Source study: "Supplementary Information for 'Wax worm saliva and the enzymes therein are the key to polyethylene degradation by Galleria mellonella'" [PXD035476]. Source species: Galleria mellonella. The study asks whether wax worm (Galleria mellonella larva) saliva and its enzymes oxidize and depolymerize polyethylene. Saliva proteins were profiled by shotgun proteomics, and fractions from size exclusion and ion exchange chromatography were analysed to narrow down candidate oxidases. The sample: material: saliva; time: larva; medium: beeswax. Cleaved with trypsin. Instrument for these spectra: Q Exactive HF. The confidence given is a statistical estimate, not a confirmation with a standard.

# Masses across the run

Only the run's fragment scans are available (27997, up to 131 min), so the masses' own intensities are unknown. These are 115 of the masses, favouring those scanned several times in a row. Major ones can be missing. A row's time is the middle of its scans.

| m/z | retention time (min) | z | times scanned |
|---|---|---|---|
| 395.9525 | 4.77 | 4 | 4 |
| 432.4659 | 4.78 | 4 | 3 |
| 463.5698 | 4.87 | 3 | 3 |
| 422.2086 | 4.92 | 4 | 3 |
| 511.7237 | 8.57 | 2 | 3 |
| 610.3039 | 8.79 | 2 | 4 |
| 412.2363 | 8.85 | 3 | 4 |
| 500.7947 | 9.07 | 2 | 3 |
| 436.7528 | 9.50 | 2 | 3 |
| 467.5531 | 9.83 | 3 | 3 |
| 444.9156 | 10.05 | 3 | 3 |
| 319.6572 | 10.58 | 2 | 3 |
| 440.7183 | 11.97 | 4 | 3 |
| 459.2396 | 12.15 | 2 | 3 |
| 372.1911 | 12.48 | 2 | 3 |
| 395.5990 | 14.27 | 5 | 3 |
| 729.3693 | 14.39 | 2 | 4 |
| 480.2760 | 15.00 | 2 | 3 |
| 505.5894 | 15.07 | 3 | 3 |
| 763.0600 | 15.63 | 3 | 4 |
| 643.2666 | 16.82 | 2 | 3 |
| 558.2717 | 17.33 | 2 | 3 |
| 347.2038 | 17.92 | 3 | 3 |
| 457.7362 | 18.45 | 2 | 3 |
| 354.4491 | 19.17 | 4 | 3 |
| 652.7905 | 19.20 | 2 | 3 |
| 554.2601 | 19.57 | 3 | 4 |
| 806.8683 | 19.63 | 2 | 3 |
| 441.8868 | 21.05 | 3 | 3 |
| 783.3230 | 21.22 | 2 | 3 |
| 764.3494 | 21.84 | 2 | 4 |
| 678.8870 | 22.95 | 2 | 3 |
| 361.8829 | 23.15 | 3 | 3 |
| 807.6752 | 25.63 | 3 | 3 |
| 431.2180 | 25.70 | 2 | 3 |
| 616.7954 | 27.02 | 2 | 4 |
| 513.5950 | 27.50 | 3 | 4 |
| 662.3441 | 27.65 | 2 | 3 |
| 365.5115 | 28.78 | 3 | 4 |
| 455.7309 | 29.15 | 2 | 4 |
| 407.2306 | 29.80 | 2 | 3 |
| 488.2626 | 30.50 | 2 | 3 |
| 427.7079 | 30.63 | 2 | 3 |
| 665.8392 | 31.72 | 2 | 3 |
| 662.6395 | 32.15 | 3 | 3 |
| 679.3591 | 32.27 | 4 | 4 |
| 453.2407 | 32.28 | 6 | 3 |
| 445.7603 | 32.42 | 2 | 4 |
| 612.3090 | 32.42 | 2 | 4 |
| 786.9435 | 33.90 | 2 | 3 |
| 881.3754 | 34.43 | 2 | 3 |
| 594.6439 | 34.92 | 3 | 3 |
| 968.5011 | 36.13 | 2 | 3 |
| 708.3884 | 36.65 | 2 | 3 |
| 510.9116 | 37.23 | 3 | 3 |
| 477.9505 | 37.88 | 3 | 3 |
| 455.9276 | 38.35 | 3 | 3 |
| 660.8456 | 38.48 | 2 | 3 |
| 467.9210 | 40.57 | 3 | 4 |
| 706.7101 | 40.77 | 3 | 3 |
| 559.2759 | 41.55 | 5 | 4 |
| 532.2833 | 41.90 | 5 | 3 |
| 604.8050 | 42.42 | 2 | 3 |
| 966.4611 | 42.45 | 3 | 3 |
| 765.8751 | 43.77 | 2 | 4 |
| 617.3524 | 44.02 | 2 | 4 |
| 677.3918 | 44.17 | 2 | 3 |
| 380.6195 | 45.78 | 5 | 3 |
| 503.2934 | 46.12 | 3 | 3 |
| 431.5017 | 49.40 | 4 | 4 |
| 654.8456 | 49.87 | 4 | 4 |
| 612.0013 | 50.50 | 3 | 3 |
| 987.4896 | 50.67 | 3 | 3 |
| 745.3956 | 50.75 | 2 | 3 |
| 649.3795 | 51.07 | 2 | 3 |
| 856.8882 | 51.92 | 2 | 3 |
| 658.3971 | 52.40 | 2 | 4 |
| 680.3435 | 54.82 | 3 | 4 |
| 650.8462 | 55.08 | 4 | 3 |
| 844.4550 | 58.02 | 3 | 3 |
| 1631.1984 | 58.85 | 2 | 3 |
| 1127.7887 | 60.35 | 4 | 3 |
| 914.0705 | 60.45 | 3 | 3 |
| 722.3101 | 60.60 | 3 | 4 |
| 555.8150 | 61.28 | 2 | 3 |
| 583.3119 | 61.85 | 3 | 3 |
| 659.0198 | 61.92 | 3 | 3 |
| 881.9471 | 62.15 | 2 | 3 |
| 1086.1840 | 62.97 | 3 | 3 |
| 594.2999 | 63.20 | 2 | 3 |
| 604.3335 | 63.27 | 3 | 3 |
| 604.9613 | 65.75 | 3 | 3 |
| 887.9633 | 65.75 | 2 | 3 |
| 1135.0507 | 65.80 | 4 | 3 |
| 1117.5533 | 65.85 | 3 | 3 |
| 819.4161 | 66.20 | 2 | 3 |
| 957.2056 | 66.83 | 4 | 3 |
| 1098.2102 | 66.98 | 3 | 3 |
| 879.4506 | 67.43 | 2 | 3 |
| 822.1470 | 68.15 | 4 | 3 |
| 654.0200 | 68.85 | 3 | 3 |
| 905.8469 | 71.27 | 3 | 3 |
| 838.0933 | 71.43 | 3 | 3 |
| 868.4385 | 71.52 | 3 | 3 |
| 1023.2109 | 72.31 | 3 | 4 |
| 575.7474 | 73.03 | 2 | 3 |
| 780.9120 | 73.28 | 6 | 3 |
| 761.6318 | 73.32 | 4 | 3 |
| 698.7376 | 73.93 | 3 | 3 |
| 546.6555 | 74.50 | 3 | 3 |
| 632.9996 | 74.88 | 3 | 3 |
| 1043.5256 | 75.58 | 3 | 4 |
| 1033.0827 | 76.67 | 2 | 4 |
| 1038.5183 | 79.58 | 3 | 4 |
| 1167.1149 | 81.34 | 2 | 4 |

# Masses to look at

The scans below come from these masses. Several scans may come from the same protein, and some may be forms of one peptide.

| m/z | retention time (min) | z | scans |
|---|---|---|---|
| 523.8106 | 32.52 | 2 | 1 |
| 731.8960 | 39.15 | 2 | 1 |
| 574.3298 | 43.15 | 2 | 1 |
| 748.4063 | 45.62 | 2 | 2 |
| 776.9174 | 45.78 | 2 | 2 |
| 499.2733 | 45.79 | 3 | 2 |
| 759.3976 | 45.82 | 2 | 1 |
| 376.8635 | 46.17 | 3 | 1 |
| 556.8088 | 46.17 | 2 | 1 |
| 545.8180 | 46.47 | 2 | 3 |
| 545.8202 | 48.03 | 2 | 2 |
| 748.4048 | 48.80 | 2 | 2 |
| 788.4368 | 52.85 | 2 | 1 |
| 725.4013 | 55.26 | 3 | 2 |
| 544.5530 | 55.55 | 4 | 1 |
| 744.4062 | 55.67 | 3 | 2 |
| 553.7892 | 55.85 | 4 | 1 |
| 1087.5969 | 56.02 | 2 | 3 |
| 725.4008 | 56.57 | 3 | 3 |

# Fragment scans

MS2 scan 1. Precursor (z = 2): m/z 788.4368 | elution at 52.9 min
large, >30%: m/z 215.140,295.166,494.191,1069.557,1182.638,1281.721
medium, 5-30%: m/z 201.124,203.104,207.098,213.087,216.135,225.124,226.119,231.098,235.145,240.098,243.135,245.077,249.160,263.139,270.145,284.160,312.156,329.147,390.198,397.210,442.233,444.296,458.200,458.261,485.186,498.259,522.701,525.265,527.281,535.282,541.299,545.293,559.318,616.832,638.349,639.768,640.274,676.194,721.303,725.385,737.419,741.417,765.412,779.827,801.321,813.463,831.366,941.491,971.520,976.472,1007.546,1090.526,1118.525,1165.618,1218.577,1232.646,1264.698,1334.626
Best candidate: SKELSPVAEQLVYL
Estimated probability: 0.99
Competing matches: -
Protein: Apolipophorin isoform X1 (LOC113521068, A0A6J1X726)
Matched peaks: [(216.135, "b2"), (284.160, "int SPV"), (295.166, "y2"), (329.147, "int AEQ"), (397.210, "int PVAE"), (442.233, "int AEQL"), (458.261, "b4"), (525.265, "int PVAEQ"), (527.281, "b5-18"), (535.282, "b10^2+"), (545.293, "b5"), (638.349, "int PVAEQL"), (741.417, "b7"), (941.491, "b9"), (1069.557, "b10"), (1165.618, "b11-17"), (1182.638, "b11"), (1281.721, "b12")]

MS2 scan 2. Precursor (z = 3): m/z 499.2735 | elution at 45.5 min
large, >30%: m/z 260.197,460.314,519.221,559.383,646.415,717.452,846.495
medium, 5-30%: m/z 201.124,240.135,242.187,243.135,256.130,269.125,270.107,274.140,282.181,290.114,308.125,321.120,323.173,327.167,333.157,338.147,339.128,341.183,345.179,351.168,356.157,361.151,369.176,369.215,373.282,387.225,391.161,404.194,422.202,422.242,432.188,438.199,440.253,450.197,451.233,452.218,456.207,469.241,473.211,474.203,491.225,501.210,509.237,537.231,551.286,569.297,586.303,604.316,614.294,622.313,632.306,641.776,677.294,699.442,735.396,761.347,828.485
Best candidate: AGTGYSIEASVSILK
Estimated probability: 0.99
Competing matches: -
Protein: Apolipophorin isoform X1 (LOC113521068, A0A6J1X726)
Matched peaks: [(201.124, "int SI"), (242.187, "y2-18"), (243.135, "int IE"), (256.130, "int SVS-18"), (260.197, "y2"), (269.125, "b4-18"), (274.140, "int SVS"), (290.114, "int GYS-18"), (308.125, "int GYS"), (345.179, "int ASVS"), (373.282, "y3"), (387.225, "int SVSI"), (422.202, "a5"), (432.188, "b5-18"), (450.197, "b5"), (460.314, "y4"), (509.237, "a6"), (519.221, "b6-18"), (537.231, "b6"), (559.383, "y5"), (632.306, "b7-18"), (646.415, "y6"), (699.442, "y7-18"), (717.452, "y7"), (761.347, "b8-18"), (828.485, "y8-18"), (846.495, "y8")]

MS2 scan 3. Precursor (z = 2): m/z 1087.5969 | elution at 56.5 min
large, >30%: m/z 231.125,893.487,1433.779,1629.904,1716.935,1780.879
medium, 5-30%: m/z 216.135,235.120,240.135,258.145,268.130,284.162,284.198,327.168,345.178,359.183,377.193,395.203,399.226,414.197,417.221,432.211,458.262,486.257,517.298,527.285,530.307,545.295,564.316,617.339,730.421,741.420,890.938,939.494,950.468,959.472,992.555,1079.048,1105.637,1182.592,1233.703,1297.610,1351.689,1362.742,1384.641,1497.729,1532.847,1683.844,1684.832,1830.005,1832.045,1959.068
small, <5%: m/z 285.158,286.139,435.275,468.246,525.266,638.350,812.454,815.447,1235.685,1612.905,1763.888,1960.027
Against scan 1, the neutral mass is about 598.32 Da heavier. Recurring here: that scan's b2, b4, b5 and b7. Shifted by that mass: that scan's y2 to 893.487 (y8 here).
Best candidate: SKELSPVAEQLVYLSLGNAR
Estimated probability: 0.99
Competing matches: -
Protein: Apolipophorin isoform X1 (LOC113521068, A0A6J1X726)
Matched peaks: [(216.135, "b2"), (284.162, "int SPV"), (285.158, "int LGN"), (327.168, "b3-18"), (345.178, "b3"), (417.221, "y4"), (458.262, "b4"), (517.298, "a5"), (525.266, "int PVAEQ"), (527.285, "b5-18"), (530.307, "y5"), (545.295, "b5"), (617.339, "y6"), (638.350, "int PVAEQL"), (730.421, "y7"), (741.420, "b7"), (812.454, "b8"), (815.447, "y15^2+"), (893.487, "y8"), (992.555, "y9"), (1105.637, "y10"), (1233.703, "y11"), (1362.742, "y12"), (1433.779, "y13"), (1532.847, "y14"), (1629.904, "y15"), (1716.935, "y16"), (1830.005, "y17"), (1959.068, "y18")]
Probably mixed in: EKHPSVLSDQDFIDEFLR (2+), giving b2 258.145, b3 395.203, y3 435.275, y4 564.316, y7 939.494, y10 1297.610, y11 1384.641, y12 1497.729, y15 1780.879

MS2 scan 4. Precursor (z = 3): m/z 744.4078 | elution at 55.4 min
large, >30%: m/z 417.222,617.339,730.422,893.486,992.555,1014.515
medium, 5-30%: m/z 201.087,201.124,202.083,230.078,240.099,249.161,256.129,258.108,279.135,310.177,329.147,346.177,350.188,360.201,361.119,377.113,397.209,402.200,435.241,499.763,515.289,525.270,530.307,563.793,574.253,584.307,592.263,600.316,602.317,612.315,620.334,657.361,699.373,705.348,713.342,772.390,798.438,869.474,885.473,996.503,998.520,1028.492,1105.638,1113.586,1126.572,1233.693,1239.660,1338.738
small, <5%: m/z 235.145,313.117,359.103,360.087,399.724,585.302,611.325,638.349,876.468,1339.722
Relative to scan 3, this peptide measures about 57.02 Da heavier. The peaks in common include scan 3's y4, y5, y6, y7, y8, y9, y10 and y11. Shifted by that mass: that scan's b3 to 402.200, b4 to 515.289, b5 to 602.317, b7 to 798.438, b8 to 869.474.
Best candidate: SK[Carbamidomethyl]ELSPVAEQLVYLSLGNAR
Estimated probability: 0.55
Competing matches: SKE[Carbamidomethyl]LSPVAEQLVYLSLGNAR - 0.10; [Carbamidomethyl]-SKELSPVAEQLVYLSLGNAR - 0.10; other - 0.25
Protein: Apolipophorin isoform X1 (LOC113521068, A0A6J1X726), if the peptide is right
Matched peaks (first sequence): [(201.087, "int AE"), (201.124, "int LS"), (240.099, "int EQ-18"), (256.129, "b2-17"), (258.108, "int EQ"), (329.147, "int AEQ"), (350.188, "b6^2+"), (360.201, "y3"), (397.209, "int PVAE"), (399.724, "b7^2+"), (402.200, "b3"), (417.222, "y4"), (435.241, "b8^2+"), (499.763, "b9^2+"), (515.289, "b4"), (525.270, "int PVAEQ"), (530.307, "y5"), (563.793, "b10^2+"), (584.307, "b5-18"), (600.316, "y6-17"), (602.317, "b5"), (611.325, "b11-18^2+"), (617.339, "y6"), (620.334, "b11^2+"), (638.349, "int PVAEQL"), (699.373, "b6"), (730.422, "y7"), (798.438, "b7"), (869.474, "b8"), (876.468, "y8-17"), (893.486, "y8"), (992.555, "y9"), (998.520, "b9"), (1105.638, "y10"), (1126.572, "b10"), (1233.693, "y11"), (1239.660, "b11"), (1338.738, "b12")]

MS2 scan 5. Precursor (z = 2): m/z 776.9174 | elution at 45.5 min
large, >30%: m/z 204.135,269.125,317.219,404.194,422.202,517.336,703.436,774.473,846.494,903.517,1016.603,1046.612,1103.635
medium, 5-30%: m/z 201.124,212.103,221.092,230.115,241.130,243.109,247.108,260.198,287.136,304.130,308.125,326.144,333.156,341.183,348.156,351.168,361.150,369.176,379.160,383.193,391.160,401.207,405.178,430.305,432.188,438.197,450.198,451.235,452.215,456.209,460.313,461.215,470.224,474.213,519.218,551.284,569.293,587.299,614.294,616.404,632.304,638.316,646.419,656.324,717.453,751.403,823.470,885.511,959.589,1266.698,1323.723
Best candidate: no reliable match

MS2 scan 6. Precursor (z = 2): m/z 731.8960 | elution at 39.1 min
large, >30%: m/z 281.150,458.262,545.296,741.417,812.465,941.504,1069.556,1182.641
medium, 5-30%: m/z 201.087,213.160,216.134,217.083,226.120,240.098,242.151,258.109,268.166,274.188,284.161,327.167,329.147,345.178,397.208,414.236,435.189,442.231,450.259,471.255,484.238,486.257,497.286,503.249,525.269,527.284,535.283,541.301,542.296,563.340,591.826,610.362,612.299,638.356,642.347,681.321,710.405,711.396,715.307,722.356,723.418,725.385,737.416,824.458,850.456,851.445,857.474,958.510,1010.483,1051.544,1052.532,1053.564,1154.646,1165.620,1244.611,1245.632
Compared with scan 1, the neutral mass is about 113.08 Da lighter. Recurring here: scan 1's b2, b4, b5, b7, b9, b10, b10^2+ and b11.
Best candidate: SKELSPVAEQLVY
Estimated probability: 0.99
Competing matches: -
Protein: Apolipophorin isoform X1 (LOC113521068, A0A6J1X726)
Matched peaks: [(201.087, "int AE"), (213.160, "int LV"), (216.134, "b2"), (240.098, "int EQ-18"), (242.151, "int QL"), (258.109, "int EQ"), (268.166, "int PVA"), (281.150, "y2"), (284.161, "int SPV"), (327.167, "b3-18"), (329.147, "int AEQ"), (345.178, "b3"), (397.208, "int PVAE"), (442.231, "int AEQL"), (458.262, "b4"), (471.255, "b9^2+"), (525.269, "int PVAEQ"), (527.284, "b5-18"), (535.283, "b10^2+"), (545.296, "b5"), (591.826, "b11^2+"), (638.356, "int PVAEQL"), (642.347, "b6"), (741.417, "b7"), (812.465, "b8"), (941.504, "b9"), (1051.544, "b10-18"), (1052.532, "b10-17"), (1069.556, "b10"), (1154.646, "a11"), (1165.620, "b11-17"), (1182.641, "b11")]

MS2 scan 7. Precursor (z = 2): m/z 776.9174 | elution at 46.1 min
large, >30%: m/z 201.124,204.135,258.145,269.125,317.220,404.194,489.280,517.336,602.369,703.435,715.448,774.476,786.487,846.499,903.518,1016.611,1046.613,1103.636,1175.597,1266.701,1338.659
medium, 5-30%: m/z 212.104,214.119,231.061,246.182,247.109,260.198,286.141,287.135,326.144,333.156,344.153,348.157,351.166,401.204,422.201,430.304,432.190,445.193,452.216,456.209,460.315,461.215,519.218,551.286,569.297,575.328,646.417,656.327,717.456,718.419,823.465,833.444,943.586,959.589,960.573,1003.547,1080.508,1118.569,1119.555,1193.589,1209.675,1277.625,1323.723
Best candidate: no reliable match

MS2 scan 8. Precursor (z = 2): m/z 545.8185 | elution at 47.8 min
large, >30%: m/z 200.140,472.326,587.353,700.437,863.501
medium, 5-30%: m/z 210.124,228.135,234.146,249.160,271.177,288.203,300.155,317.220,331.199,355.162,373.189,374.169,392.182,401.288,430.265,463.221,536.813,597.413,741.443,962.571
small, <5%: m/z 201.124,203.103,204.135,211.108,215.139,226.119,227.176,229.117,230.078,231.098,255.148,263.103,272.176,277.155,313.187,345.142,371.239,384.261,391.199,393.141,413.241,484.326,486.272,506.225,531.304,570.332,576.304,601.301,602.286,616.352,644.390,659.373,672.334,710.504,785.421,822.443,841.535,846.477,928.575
Best candidate: QVYLDALLR
Estimated probability: 0.99
Competing matches: -
Protein: Apolipophorin isoform X1 (LOC113521068, A0A6J1X726)
Matched peaks: [(200.140, "a2"), (201.124, "int LD-28"), (210.124, "b2-18"), (211.108, "b2-17"), (227.176, "int LL"), (228.135, "b2"), (229.117, "int LD"), (249.160, "int YL-28"), (271.177, "y2-17"), (277.155, "int YL"), (288.203, "y2"), (300.155, "int LDA"), (373.189, "b3-18"), (374.169, "b3-17"), (384.261, "y3-17"), (391.199, "b3"), (392.182, "int YLD"), (401.288, "y3"), (413.241, "int LDAL"), (463.221, "int YLDA"), (472.326, "y4"), (486.272, "b4-18"), (536.813, "precursor-18^2+"), (570.332, "y5-17"), (587.353, "y5"), (601.301, "b5-18"), (602.286, "b5-17"), (672.334, "b6-18"), (700.437, "y6"), (785.421, "b7-18"), (846.477, "y7-17"), (863.501, "y7"), (962.571, "y8")]

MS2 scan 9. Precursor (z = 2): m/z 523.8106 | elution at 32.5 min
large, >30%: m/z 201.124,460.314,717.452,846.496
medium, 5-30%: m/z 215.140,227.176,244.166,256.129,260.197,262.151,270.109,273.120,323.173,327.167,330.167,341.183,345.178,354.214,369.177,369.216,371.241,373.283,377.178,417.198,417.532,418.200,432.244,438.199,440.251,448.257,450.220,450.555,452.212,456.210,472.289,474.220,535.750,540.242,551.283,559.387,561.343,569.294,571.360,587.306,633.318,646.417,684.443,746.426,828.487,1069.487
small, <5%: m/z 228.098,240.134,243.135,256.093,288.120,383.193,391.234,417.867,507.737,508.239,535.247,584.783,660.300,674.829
Against scan 2, this peptide measures about 449.19 Da lighter. Recurring here: that scan's y2, y3, y4, y5, y6, y7 and y8.
Best candidate: SIEASVSILK
Estimated probability: 0.99
Competing matches: -
Protein: Apolipophorin isoform X1 (LOC113521068, A0A6J1X726)
Matched peaks: [(201.124, "b2"), (215.140, "int IE-28"), (227.176, "int IL"), (243.135, "int IE"), (260.197, "y2"), (270.109, "int EAS-18"), (288.120, "int EAS"), (330.167, "b3"), (345.178, "int ASVS"), (373.283, "y3"), (383.193, "b4-18"), (460.314, "y4"), (559.387, "y5"), (569.294, "b6-18"), (587.306, "b6"), (646.417, "y6"), (717.452, "y7"), (828.487, "y8-18"), (846.496, "y8")]

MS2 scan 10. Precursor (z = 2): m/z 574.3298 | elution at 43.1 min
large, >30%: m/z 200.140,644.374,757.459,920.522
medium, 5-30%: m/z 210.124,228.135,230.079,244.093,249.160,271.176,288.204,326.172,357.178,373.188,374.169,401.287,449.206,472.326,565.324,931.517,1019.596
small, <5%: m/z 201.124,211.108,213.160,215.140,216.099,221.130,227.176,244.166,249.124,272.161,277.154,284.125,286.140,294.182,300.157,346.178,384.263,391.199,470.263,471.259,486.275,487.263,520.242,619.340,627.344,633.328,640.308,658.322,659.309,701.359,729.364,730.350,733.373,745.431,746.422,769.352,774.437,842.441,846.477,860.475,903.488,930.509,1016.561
Compared with scan 8, this peptide measures about 57.02 Da heavier. Recurring here: that scan's b2, b3, y2, y3 and y4. Moved by the same mass: scan 8's y5 to 644.374, y6 to 757.459, y7 to 920.522, y8 to 1019.596.
Best candidate: QVYLD[Carbamidomethyl]ALLR
Estimated probability: 0.75
Competing matches: other - 0.25
Protein: Apolipophorin isoform X1 (LOC113521068, A0A6J1X726), if the peptide is right
Matched peaks: [(200.140, "a2"), (210.124, "b2-18"), (211.108, "b2-17"), (216.099, "int D[Carbamidomethyl]A-28"), (227.176, "int LL"), (228.135, "b2"), (244.093, "int D[Carbamidomethyl]A"), (249.160, "int YL-28"), (271.176, "y2-17"), (277.154, "int YL"), (286.140, "int LD[Carbamidomethyl]"), (288.204, "y2"), (357.178, "int LD[Carbamidomethyl]A"), (373.188, "b3-18"), (374.169, "b3-17"), (384.263, "y3-17"), (391.199, "b3"), (401.287, "y3"), (449.206, "int YLD[Carbamidomethyl]"), (470.263, "int LD[Carbamidomethyl]AL"), (472.326, "y4"), (486.275, "b4-18"), (520.242, "int YLD[Carbamidomethyl]A"), (565.324, "precursor-18^2+"), (627.344, "y5-17"), (644.374, "y5"), (658.322, "b5-18"), (659.309, "b5-17"), (729.364, "b6-18"), (730.350, "b6-17"), (757.459, "y6"), (842.441, "b7-18"), (903.488, "y7-17"), (920.522, "y7"), (1019.596, "y8")]

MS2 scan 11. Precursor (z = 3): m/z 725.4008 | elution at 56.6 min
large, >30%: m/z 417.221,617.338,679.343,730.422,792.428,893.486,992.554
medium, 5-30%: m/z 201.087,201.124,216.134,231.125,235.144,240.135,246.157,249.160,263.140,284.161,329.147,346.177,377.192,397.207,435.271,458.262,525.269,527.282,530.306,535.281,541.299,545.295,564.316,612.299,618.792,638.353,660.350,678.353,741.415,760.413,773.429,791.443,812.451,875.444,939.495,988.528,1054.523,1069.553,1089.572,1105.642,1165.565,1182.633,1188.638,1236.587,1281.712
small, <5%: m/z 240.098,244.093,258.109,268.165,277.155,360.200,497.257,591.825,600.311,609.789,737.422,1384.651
The same neutral mass as scan 3, in a different charge state and at about the same time. Shared peaks include that scan's b8, y4, y5, y6, y7, y8, y9 and y10.
Best candidate: SKELSPVAEQLVYLSLGNAR
Estimated probability: 0.99
Competing matches: -
Protein: Apolipophorin isoform X1 (LOC113521068, A0A6J1X726)
Matched peaks: [(201.087, "int AE"), (201.124, "int LS"), (216.134, "b2"), (235.144, "int VY-28"), (240.098, "int EQ-18"), (246.157, "y2"), (249.160, "int YL-28"), (258.109, "int EQ"), (263.140, "int VY"), (268.165, "int PVA"), (277.155, "int YL"), (284.161, "int SPV"), (329.147, "int AEQ"), (360.200, "y3"), (397.207, "int PVAE"), (417.221, "y4"), (458.262, "b4"), (525.269, "int PVAEQ"), (527.282, "b5-18"), (530.306, "y5"), (535.281, "b10^2+"), (545.295, "b5"), (591.825, "b11^2+"), (600.311, "y6-17"), (617.338, "y6"), (638.353, "int PVAEQL"), (730.422, "y7"), (741.415, "b7"), (812.451, "b8"), (893.486, "y8"), (992.554, "y9"), (1069.553, "b10"), (1105.642, "y10"), (1182.633, "b11"), (1281.712, "b12")]
Probably mixed in: EKHPSVLSDQDFIDEFLR (3+), giving y3 435.271, y4 564.316, y5 679.343, b7 791.443, y6 792.428, y7 939.495, y8 1054.523, b11 1236.587

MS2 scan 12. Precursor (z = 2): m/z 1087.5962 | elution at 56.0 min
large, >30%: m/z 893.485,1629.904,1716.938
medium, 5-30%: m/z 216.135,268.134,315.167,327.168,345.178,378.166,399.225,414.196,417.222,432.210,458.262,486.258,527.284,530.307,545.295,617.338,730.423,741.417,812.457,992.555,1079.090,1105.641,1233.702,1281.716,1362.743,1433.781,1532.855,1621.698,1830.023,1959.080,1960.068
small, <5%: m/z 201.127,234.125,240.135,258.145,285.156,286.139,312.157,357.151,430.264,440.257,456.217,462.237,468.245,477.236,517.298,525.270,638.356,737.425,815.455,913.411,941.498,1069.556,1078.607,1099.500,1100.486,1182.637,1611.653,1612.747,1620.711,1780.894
The same precursor as scan 3. Shared peaks include that scan's y12, y13, y14, y15, y15^2+, y16, y17 and y18.
Best candidate: SKELSPVAEQLVYLSLGNAR
Estimated probability: 0.99
Competing matches: -
Protein: Apolipophorin isoform X1 (LOC113521068, A0A6J1X726)
Matched peaks: [(216.135, "b2"), (240.135, "int KE-18"), (258.145, "int KE"), (285.156, "int LGN"), (327.168, "b3-18"), (345.178, "b3"), (417.222, "y4"), (430.264, "a4"), (440.257, "b4-18"), (458.262, "b4"), (517.298, "a5"), (525.270, "int PVAEQ"), (527.284, "b5-18"), (530.307, "y5"), (545.295, "b5"), (617.338, "y6"), (638.356, "int PVAEQL"), (730.423, "y7"), (741.417, "b7"), (812.457, "b8"), (815.455, "y15^2+"), (893.485, "y8"), (941.498, "b9"), (992.555, "y9"), (1069.556, "b10"), (1079.090, "precursor-17^2+"), (1105.641, "y10"), (1182.637, "b11"), (1233.702, "y11"), (1281.716, "b12"), (1362.743, "y12"), (1433.781, "y13"), (1532.855, "y14"), (1629.904, "y15"), (1716.938, "y16"), (1830.023, "y17"), (1959.080, "y18"), (1960.068, "y18 M+1")]

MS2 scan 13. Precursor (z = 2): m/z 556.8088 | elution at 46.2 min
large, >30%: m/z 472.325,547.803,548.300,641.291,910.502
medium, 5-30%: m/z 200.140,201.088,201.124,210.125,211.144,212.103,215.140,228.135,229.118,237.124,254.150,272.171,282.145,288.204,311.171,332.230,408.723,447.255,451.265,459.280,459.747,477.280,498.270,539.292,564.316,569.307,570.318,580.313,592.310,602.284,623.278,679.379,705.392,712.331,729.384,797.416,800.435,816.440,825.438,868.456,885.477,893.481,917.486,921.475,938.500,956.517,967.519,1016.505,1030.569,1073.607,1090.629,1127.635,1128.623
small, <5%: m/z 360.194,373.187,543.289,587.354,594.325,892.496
Compared with scan 8, this peptide measures about 21.98 Da heavier. Recurring here: that scan's b2, y2 and y4. Shifted by that mass: scan 8's y7 to 885.477.
Best candidate: QVYLDALLR, carrying a sodium ion in place of a proton (+21.982 Da) at an undetermined site
Estimated probability: 0.90
Competing matches: -
Protein: Apolipophorin isoform X1 (LOC113521068, A0A6J1X726)
Matched peaks: [(200.140, "a2"), (210.125, "b2-18"), (228.135, "b2"), (288.204, "y2"), (373.187, "b3-18"), (472.325, "y4"), (547.803, "precursor-18^2+"), (548.300, "precursor-17^2+"), (592.310, "y5-17"), (623.278, "b5-18"), (641.291, "b5"), (705.392, "y6-17"), (712.331, "b6"), (868.456, "y7-17"), (885.477, "y7"), (910.502, "a8"), (921.475, "b8-17"), (938.500, "b8"), (967.519, "y8-17")]

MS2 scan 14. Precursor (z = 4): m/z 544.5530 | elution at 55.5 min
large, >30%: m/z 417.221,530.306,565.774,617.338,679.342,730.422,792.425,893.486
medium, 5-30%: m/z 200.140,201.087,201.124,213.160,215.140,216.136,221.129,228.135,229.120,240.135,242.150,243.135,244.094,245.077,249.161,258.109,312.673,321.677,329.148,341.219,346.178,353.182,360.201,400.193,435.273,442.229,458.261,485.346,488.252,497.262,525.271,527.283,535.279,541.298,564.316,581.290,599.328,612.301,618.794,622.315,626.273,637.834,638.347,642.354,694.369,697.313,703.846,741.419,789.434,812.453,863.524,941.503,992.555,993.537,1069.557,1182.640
Best candidate: SKELSPVAEQLVYLSLGNAR selected as M+1
Estimated probability: 0.99
Competing matches: -
Protein: Apolipophorin isoform X1 (LOC113521068, A0A6J1X726)
Matched peaks: [(201.087, "int AE"), (201.124, "int LS"), (213.160, "int LV"), (215.140, "int EL-28"), (216.136, "b2"), (242.150, "int QL"), (243.135, "int EL"), (258.109, "int EQ"), (312.673, "b6-18^2+"), (321.677, "b6^2+"), (329.148, "int AEQ"), (341.219, "int QLV"), (360.201, "y3"), (400.193, "y4-17"), (417.221, "y4"), (442.229, "int AEQL"), (458.261, "b4"), (525.271, "int PVAEQ"), (527.283, "b5-18"), (530.306, "y5"), (535.279, "b10^2+"), (599.328, "y6-18"), (617.338, "y6"), (642.354, "b6"), (730.422, "y7"), (741.419, "b7"), (812.453, "b8"), (893.486, "y8"), (941.503, "b9"), (992.555, "y9"), (1069.557, "b10"), (1182.640, "b11")]

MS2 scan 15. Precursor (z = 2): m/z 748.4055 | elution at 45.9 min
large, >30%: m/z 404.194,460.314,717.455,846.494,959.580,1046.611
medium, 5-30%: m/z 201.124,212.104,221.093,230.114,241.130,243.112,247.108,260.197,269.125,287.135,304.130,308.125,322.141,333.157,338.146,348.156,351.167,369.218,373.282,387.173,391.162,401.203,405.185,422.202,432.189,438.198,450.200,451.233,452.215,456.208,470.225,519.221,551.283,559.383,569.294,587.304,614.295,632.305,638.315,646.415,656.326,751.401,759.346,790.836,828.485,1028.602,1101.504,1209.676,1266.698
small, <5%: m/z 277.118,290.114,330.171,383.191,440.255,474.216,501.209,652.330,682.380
Same neutral mass as scan 2, in a different charge state and at about the same time. The peaks in common include scan 2's b5, y2, y3, y4, y5, y6, y7 and y8.
Best candidate: AGTGYSIEASVSILK
Estimated probability: 0.99
Competing matches: -
Protein: Apolipophorin isoform X1 (LOC113521068, A0A6J1X726)
Matched peaks: [(201.124, "int SI"), (212.104, "b3-18"), (221.093, "int GY"), (230.114, "b3"), (260.197, "y2"), (269.125, "b4-18"), (287.135, "b4"), (290.114, "int GYS-18"), (304.130, "int TGY-18"), (308.125, "int GYS"), (322.141, "int TGY"), (373.282, "y3"), (401.203, "int SIEA"), (422.202, "a5"), (432.189, "b5-18"), (450.200, "b5"), (460.314, "y4"), (519.221, "b6-18"), (559.383, "y5"), (632.305, "b7-18"), (646.415, "y6"), (717.455, "y7"), (828.485, "y8-18"), (846.494, "y8"), (959.580, "y9"), (1028.602, "y10-18"), (1046.611, "y10"), (1209.676, "y11"), (1266.698, "y12")]

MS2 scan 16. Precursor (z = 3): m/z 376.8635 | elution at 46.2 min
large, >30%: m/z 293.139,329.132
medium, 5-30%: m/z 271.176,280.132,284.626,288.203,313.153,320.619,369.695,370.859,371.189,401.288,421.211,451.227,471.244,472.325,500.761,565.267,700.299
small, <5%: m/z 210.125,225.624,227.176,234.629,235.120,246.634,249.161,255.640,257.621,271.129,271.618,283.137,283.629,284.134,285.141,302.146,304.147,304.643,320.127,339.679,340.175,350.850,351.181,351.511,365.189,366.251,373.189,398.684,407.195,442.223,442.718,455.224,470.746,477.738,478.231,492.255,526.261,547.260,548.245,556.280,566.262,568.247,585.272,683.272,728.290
Relative to scan 8, this peptide measures about 37.95 Da heavier. The peaks in common include scan 8's y2, y3 and y4.
Best candidate: QVYLDALLR and a calcium ion in place of two protons (+37.947 Da), position not fixed by the fragments
Estimated probability: 0.90
Competing matches: -
Protein: Apolipophorin isoform X1 (LOC113521068, A0A6J1X726)
Matched peaks: [(210.125, "b2-18"), (271.176, "y2-17"), (288.203, "y2"), (304.147, "y5-18^2+"), (304.643, "y5-17^2+"), (313.153, "y5^2+"), (369.695, "y6^2+"), (370.859, "precursor-18^3+"), (371.189, "precursor-17^3+"), (373.189, "b3-18"), (401.288, "y3"), (442.223, "y7-18^2+"), (442.718, "y7-17^2+"), (451.227, "y7^2+"), (472.325, "y4"), (500.761, "y8^2+"), (700.299, "a6"), (728.290, "b6")]

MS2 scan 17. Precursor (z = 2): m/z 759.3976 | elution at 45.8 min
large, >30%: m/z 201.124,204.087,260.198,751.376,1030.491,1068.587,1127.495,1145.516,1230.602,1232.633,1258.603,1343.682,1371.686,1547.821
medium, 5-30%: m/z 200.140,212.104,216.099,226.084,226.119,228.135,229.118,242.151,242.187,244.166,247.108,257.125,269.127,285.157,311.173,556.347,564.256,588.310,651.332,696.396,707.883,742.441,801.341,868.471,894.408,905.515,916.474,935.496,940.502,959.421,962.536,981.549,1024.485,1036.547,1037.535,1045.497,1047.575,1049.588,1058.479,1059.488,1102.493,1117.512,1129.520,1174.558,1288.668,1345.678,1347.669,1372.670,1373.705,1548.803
Relative to scan 15, this peptide measures about 21.98 Da heavier. Shared peaks include that scan's y2. Shifted by that mass: that scan's y8 to 868.471, y9 to 981.549, y10 to 1068.587, y12 to 1288.668.
Best candidate: AGTGYSIEASVSILK plus a sodium ion in place of a proton (+21.982 Da), site not determined
Estimated probability: 0.90
Competing matches: -
Protein: Apolipophorin isoform X1 (LOC113521068, A0A6J1X726)
Matched peaks: [(212.104, "b3-18"), (216.099, "int GTG"), (242.187, "y2-18"), (260.198, "y2"), (269.127, "b4-18"), (801.341, "b8"), (868.471, "y8"), (959.421, "b10"), (981.549, "y9"), (1030.491, "a11"), (1058.479, "b11"), (1068.587, "y10"), (1117.512, "a12"), (1127.495, "b12-18"), (1145.516, "b12"), (1230.602, "a13"), (1258.603, "b13"), (1288.668, "y12"), (1343.682, "a14"), (1371.686, "b14")]

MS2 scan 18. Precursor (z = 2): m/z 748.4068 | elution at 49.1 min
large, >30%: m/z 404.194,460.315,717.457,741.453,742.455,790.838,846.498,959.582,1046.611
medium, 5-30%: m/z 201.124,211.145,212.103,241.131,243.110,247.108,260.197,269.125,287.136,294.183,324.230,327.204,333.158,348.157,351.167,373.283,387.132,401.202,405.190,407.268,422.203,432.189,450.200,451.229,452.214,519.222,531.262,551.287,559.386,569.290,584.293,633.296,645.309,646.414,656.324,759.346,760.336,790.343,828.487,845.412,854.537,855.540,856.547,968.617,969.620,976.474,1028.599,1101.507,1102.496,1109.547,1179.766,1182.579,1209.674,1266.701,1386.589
Same neutral mass as scan 2, in a different charge state, but 4 min later. The peaks in common include scan 2's b5, y2, y3, y4, y5, y6, y7 and y8.
Best candidate: AGTGYSIEASVSILK
Estimated probability: 0.99
Competing matches: -
Protein: Apolipophorin isoform X1 (LOC113521068, A0A6J1X726)
Matched peaks: [(201.124, "int SI"), (212.103, "b3-18"), (260.197, "y2"), (269.125, "b4-18"), (287.136, "b4"), (373.283, "y3"), (401.202, "int SIEA"), (422.203, "a5"), (432.189, "b5-18"), (450.200, "b5"), (460.315, "y4"), (519.222, "b6-18"), (559.386, "y5"), (646.414, "y6"), (717.457, "y7"), (828.487, "y8-18"), (846.498, "y8"), (959.582, "y9"), (1028.599, "y10-18"), (1046.611, "y10"), (1209.674, "y11"), (1266.701, "y12")]

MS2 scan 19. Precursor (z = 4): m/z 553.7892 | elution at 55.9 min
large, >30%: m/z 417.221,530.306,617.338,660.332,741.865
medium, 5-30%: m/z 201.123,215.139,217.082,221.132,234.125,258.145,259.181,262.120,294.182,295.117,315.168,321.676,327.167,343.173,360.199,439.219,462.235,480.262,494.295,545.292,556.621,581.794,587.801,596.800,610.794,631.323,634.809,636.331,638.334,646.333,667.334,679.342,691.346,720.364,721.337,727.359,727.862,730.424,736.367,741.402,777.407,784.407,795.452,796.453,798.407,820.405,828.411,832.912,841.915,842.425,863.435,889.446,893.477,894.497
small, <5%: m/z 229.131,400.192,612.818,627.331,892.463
Compared with scan 11, this peptide measures about 37.95 Da heavier. The peaks in common include that scan's b5, b7, y3, y4, y5, y6, y7 and y8. Moved by the same mass, divided by the ion's charge: that scan's b11^2+ to 610.794.
Best candidate: SKELSPVAEQLVYLSLGNAR plus a calcium ion in place of two protons (+37.947 Da), site not determined
Estimated probability: 0.90
Competing matches: -
Protein: Apolipophorin isoform X1 (LOC113521068, A0A6J1X726)
Matched peaks: [(201.123, "int LS"), (229.131, "y2-17"), (258.145, "int KE"), (321.676, "b6^2+"), (327.167, "b3-18"), (343.173, "y3-17"), (360.199, "y3"), (400.192, "y4-17"), (417.221, "y4"), (530.306, "y5"), (545.292, "b5"), (610.794, "b11^2+"), (617.338, "y6"), (660.332, "b12^2+"), (727.359, "y13-18^2+"), (727.862, "y13-17^2+"), (730.424, "y7"), (736.367, "y13^2+"), (741.402, "b7"), (741.865, "b13^2+"), (798.407, "b14^2+"), (832.912, "b15-18^2+"), (841.915, "b15^2+"), (889.446, "b16-18^2+"), (893.477, "y8")]

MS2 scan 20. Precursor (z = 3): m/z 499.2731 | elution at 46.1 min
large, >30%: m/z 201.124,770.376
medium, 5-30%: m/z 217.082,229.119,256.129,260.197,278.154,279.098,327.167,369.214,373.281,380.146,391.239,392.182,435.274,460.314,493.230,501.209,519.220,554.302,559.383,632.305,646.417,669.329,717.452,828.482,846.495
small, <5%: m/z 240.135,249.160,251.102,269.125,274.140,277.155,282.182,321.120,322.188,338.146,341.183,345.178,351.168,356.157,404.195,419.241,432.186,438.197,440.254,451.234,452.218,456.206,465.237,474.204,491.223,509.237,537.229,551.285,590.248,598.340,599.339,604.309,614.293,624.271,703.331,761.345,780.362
Same neutral mass as scan 15, at another charge and at about the same time. Recurring here: that scan's y2, y3, y4, y5, y6, y7 and y8.
Best candidate: AGTGYSIEASVSILK
Estimated probability: 0.99
Competing matches: -
Protein: Apolipophorin isoform X1 (LOC113521068, A0A6J1X726)
Matched peaks: [(256.129, "int SVS-18"), (260.197, "y2"), (269.125, "b4-18"), (274.140, "int SVS"), (345.178, "int ASVS"), (373.281, "y3"), (432.186, "b5-18"), (460.314, "y4"), (493.230, "int YSIE"), (509.237, "a6"), (519.220, "b6-18"), (537.229, "b6"), (559.383, "y5"), (632.305, "b7-18"), (646.417, "y6"), (717.452, "y7"), (761.345, "b8-18"), (828.482, "y8-18"), (846.495, "y8")]

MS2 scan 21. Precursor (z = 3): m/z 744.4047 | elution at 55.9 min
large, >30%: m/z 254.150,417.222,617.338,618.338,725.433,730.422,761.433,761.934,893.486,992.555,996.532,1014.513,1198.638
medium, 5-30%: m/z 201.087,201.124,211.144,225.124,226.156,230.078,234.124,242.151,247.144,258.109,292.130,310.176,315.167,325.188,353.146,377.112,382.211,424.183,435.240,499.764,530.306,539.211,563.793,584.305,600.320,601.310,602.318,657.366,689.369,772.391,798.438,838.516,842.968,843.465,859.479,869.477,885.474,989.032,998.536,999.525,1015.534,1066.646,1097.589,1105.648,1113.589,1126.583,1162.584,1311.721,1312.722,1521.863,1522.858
Best candidate: SK[Carbamidomethyl]ELSPVAEQLVYLSLGNAR
Estimated probability: 0.45
Competing matches: SKE[Carbamidomethyl]LSPVAEQLVYLSLGNAR - 0.15; [Carbamidomethyl]-SKELSPVAEQLVYLSLGNAR - 0.05; other - 0.35
Protein: Apolipophorin isoform X1 (LOC113521068, A0A6J1X726), if the peptide is right
Matched peaks (first sequence): [(417.222, "y4"), (435.240, "b8^2+"), (499.764, "b9^2+"), (530.306, "y5"), (563.793, "b10^2+"), (584.305, "b5-18"), (602.318, "b5"), (617.338, "y6"), (730.422, "y7"), (798.438, "b7"), (869.477, "b8"), (893.486, "y8"), (992.555, "y9"), (1105.648, "y10"), (1126.583, "b10")]

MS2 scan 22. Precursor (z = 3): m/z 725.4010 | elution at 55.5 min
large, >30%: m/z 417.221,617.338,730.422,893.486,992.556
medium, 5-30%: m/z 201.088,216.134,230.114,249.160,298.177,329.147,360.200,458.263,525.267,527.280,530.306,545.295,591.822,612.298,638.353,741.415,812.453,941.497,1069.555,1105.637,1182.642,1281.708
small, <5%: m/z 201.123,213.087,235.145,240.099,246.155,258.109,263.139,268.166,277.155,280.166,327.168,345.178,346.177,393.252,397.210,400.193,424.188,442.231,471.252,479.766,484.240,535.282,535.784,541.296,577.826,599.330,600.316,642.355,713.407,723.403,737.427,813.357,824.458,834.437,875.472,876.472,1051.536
The same precursor as scan 11. Shared peaks include scan 11's y3, y4, y5, y6, y7, y8, y9 and y10.
Best candidate: SKELSPVAEQLVYLSLGNAR
Estimated probability: 0.99
Competing matches: -
Protein: Apolipophorin isoform X1 (LOC113521068, A0A6J1X726)
Matched peaks: [(201.088, "int AE"), (201.123, "int LS"), (216.134, "b2"), (230.114, "int EQ-28"), (235.145, "int VY-28"), (240.099, "int EQ-18"), (246.155, "y2"), (249.160, "int YL-28"), (258.109, "int EQ"), (263.139, "int VY"), (268.166, "int PVA"), (277.155, "int YL"), (280.166, "int LSP-18"), (298.177, "int LSP"), (327.168, "b3-18"), (329.147, "int AEQ"), (345.178, "b3"), (360.200, "y3"), (397.210, "int PVAE"), (400.193, "y4-17"), (417.221, "y4"), (442.231, "int AEQL"), (458.263, "b4"), (471.252, "b9^2+"), (525.267, "int PVAEQ"), (527.280, "b5-18"), (530.306, "y5"), (535.282, "b10^2+"), (535.784, "b10^2+ M+1"), (545.295, "b5"), (591.822, "b11^2+"), (599.330, "y6-18"), (600.316, "y6-17"), (617.338, "y6"), (638.353, "int PVAEQL"), (723.403, "b7-18"), (730.422, "y7"), (741.415, "b7"), (812.453, "b8"), (875.472, "y8-18"), (893.486, "y8"), (941.497, "b9"), (992.556, "y9"), (1051.536, "b10-18"), (1069.555, "b10"), (1105.637, "y10"), (1182.642, "b11"), (1281.708, "b12")]

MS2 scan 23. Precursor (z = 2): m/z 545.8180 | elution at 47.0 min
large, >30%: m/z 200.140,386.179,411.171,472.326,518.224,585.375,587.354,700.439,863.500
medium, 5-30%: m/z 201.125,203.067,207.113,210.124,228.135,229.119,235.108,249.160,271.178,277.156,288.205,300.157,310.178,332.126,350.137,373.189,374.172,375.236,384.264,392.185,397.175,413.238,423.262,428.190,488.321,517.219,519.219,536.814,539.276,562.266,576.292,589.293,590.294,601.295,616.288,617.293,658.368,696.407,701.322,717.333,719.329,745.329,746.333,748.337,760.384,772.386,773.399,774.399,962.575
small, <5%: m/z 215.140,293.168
The same precursor as scan 8. The peaks in common include scan 8's b2, y2, y4, y5, y6, y7 and y8.
Best candidate: QVYLDALLR
Estimated probability: 0.99
Competing matches: -
Protein: Apolipophorin isoform X1 (LOC113521068, A0A6J1X726)
Matched peaks: [(200.140, "a2"), (201.125, "int LD-28"), (210.124, "b2-18"), (228.135, "b2"), (229.119, "int LD"), (249.160, "int YL-28"), (271.178, "y2-17"), (277.156, "int YL"), (288.205, "y2"), (300.157, "int LDA"), (373.189, "b3-18"), (374.172, "b3-17"), (384.264, "y3-17"), (392.185, "int YLD"), (413.238, "int LDAL"), (472.326, "y4"), (536.814, "precursor-18^2+"), (587.354, "y5"), (601.295, "b5-18"), (700.439, "y6"), (863.500, "y7"), (962.575, "y8")]

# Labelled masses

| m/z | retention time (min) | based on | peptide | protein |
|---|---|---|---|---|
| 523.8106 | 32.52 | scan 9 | SIEASVSILK | Apolipophorin isoform X1 (A0A6J1X726) |
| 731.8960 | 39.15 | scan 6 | SKELSPVAEQLVY | Apolipophorin isoform X1 (A0A6J1X726) |
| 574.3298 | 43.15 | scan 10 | QVYLD[Carbamidomethyl]ALLR (uncertain) | Apolipophorin isoform X1 (A0A6J1X726), if the peptide is right |
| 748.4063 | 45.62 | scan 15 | AGTGYSIEASVSILK | Apolipophorin isoform X1 (A0A6J1X726) |
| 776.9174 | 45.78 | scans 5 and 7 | no label | - |
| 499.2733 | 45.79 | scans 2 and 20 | AGTGYSIEASVSILK | Apolipophorin isoform X1 (A0A6J1X726) |
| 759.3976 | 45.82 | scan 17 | AGTGYSIEASVSILK, carrying a sodium ion in place of a proton (+21.982 Da) at an undetermined site | Apolipophorin isoform X1 (A0A6J1X726) |
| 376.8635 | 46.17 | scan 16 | QVYLDALLR with a calcium ion in place of two protons (+37.947 Da) (unlocalised) | Apolipophorin isoform X1 (A0A6J1X726) |
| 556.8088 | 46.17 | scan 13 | QVYLDALLR plus a sodium ion in place of a proton (+21.982 Da), site not determined | Apolipophorin isoform X1 (A0A6J1X726) |
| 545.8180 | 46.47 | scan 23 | QVYLDALLR | Apolipophorin isoform X1 (A0A6J1X726) |
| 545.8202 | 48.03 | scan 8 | QVYLDALLR | Apolipophorin isoform X1 (A0A6J1X726) |
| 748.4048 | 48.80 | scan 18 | AGTGYSIEASVSILK | Apolipophorin isoform X1 (A0A6J1X726) |
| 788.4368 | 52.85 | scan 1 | SKELSPVAEQLVYL | Apolipophorin isoform X1 (A0A6J1X726) |
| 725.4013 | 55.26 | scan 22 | SKELSPVAEQLVYLSLGNAR | Apolipophorin isoform X1 (A0A6J1X726) |
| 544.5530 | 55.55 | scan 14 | SKELSPVAEQLVYLSLGNAR selected as M+1 | Apolipophorin isoform X1 (A0A6J1X726) |
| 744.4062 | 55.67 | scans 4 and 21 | SK[Carbamidomethyl]ELSPVAEQLVYLSLGNAR (uncertain) | Apolipophorin isoform X1 (A0A6J1X726), if the peptide is right |
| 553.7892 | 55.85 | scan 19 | SKELSPVAEQLVYLSLGNAR, carrying a calcium ion in place of two protons (+37.947 Da) at an undetermined site | Apolipophorin isoform X1 (A0A6J1X726) |
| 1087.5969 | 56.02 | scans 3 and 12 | SKELSPVAEQLVYLSLGNAR | Apolipophorin isoform X1 (A0A6J1X726) |
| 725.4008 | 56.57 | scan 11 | SKELSPVAEQLVYLSLGNAR | Apolipophorin isoform X1 (A0A6J1X726) |

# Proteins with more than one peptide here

- Scans 1, 2, 3, 6, 8, 9, 11, 12, 13, 14, 15, 16, 17, 18, 19, 20, 22 and 23: 6 peptides of Apolipophorin isoform X1 (LOC113521068, A0A6J1X726). These scans cover residues 349-392 of its 3305 residues. Scans 4, 10 and 21 may belong here too.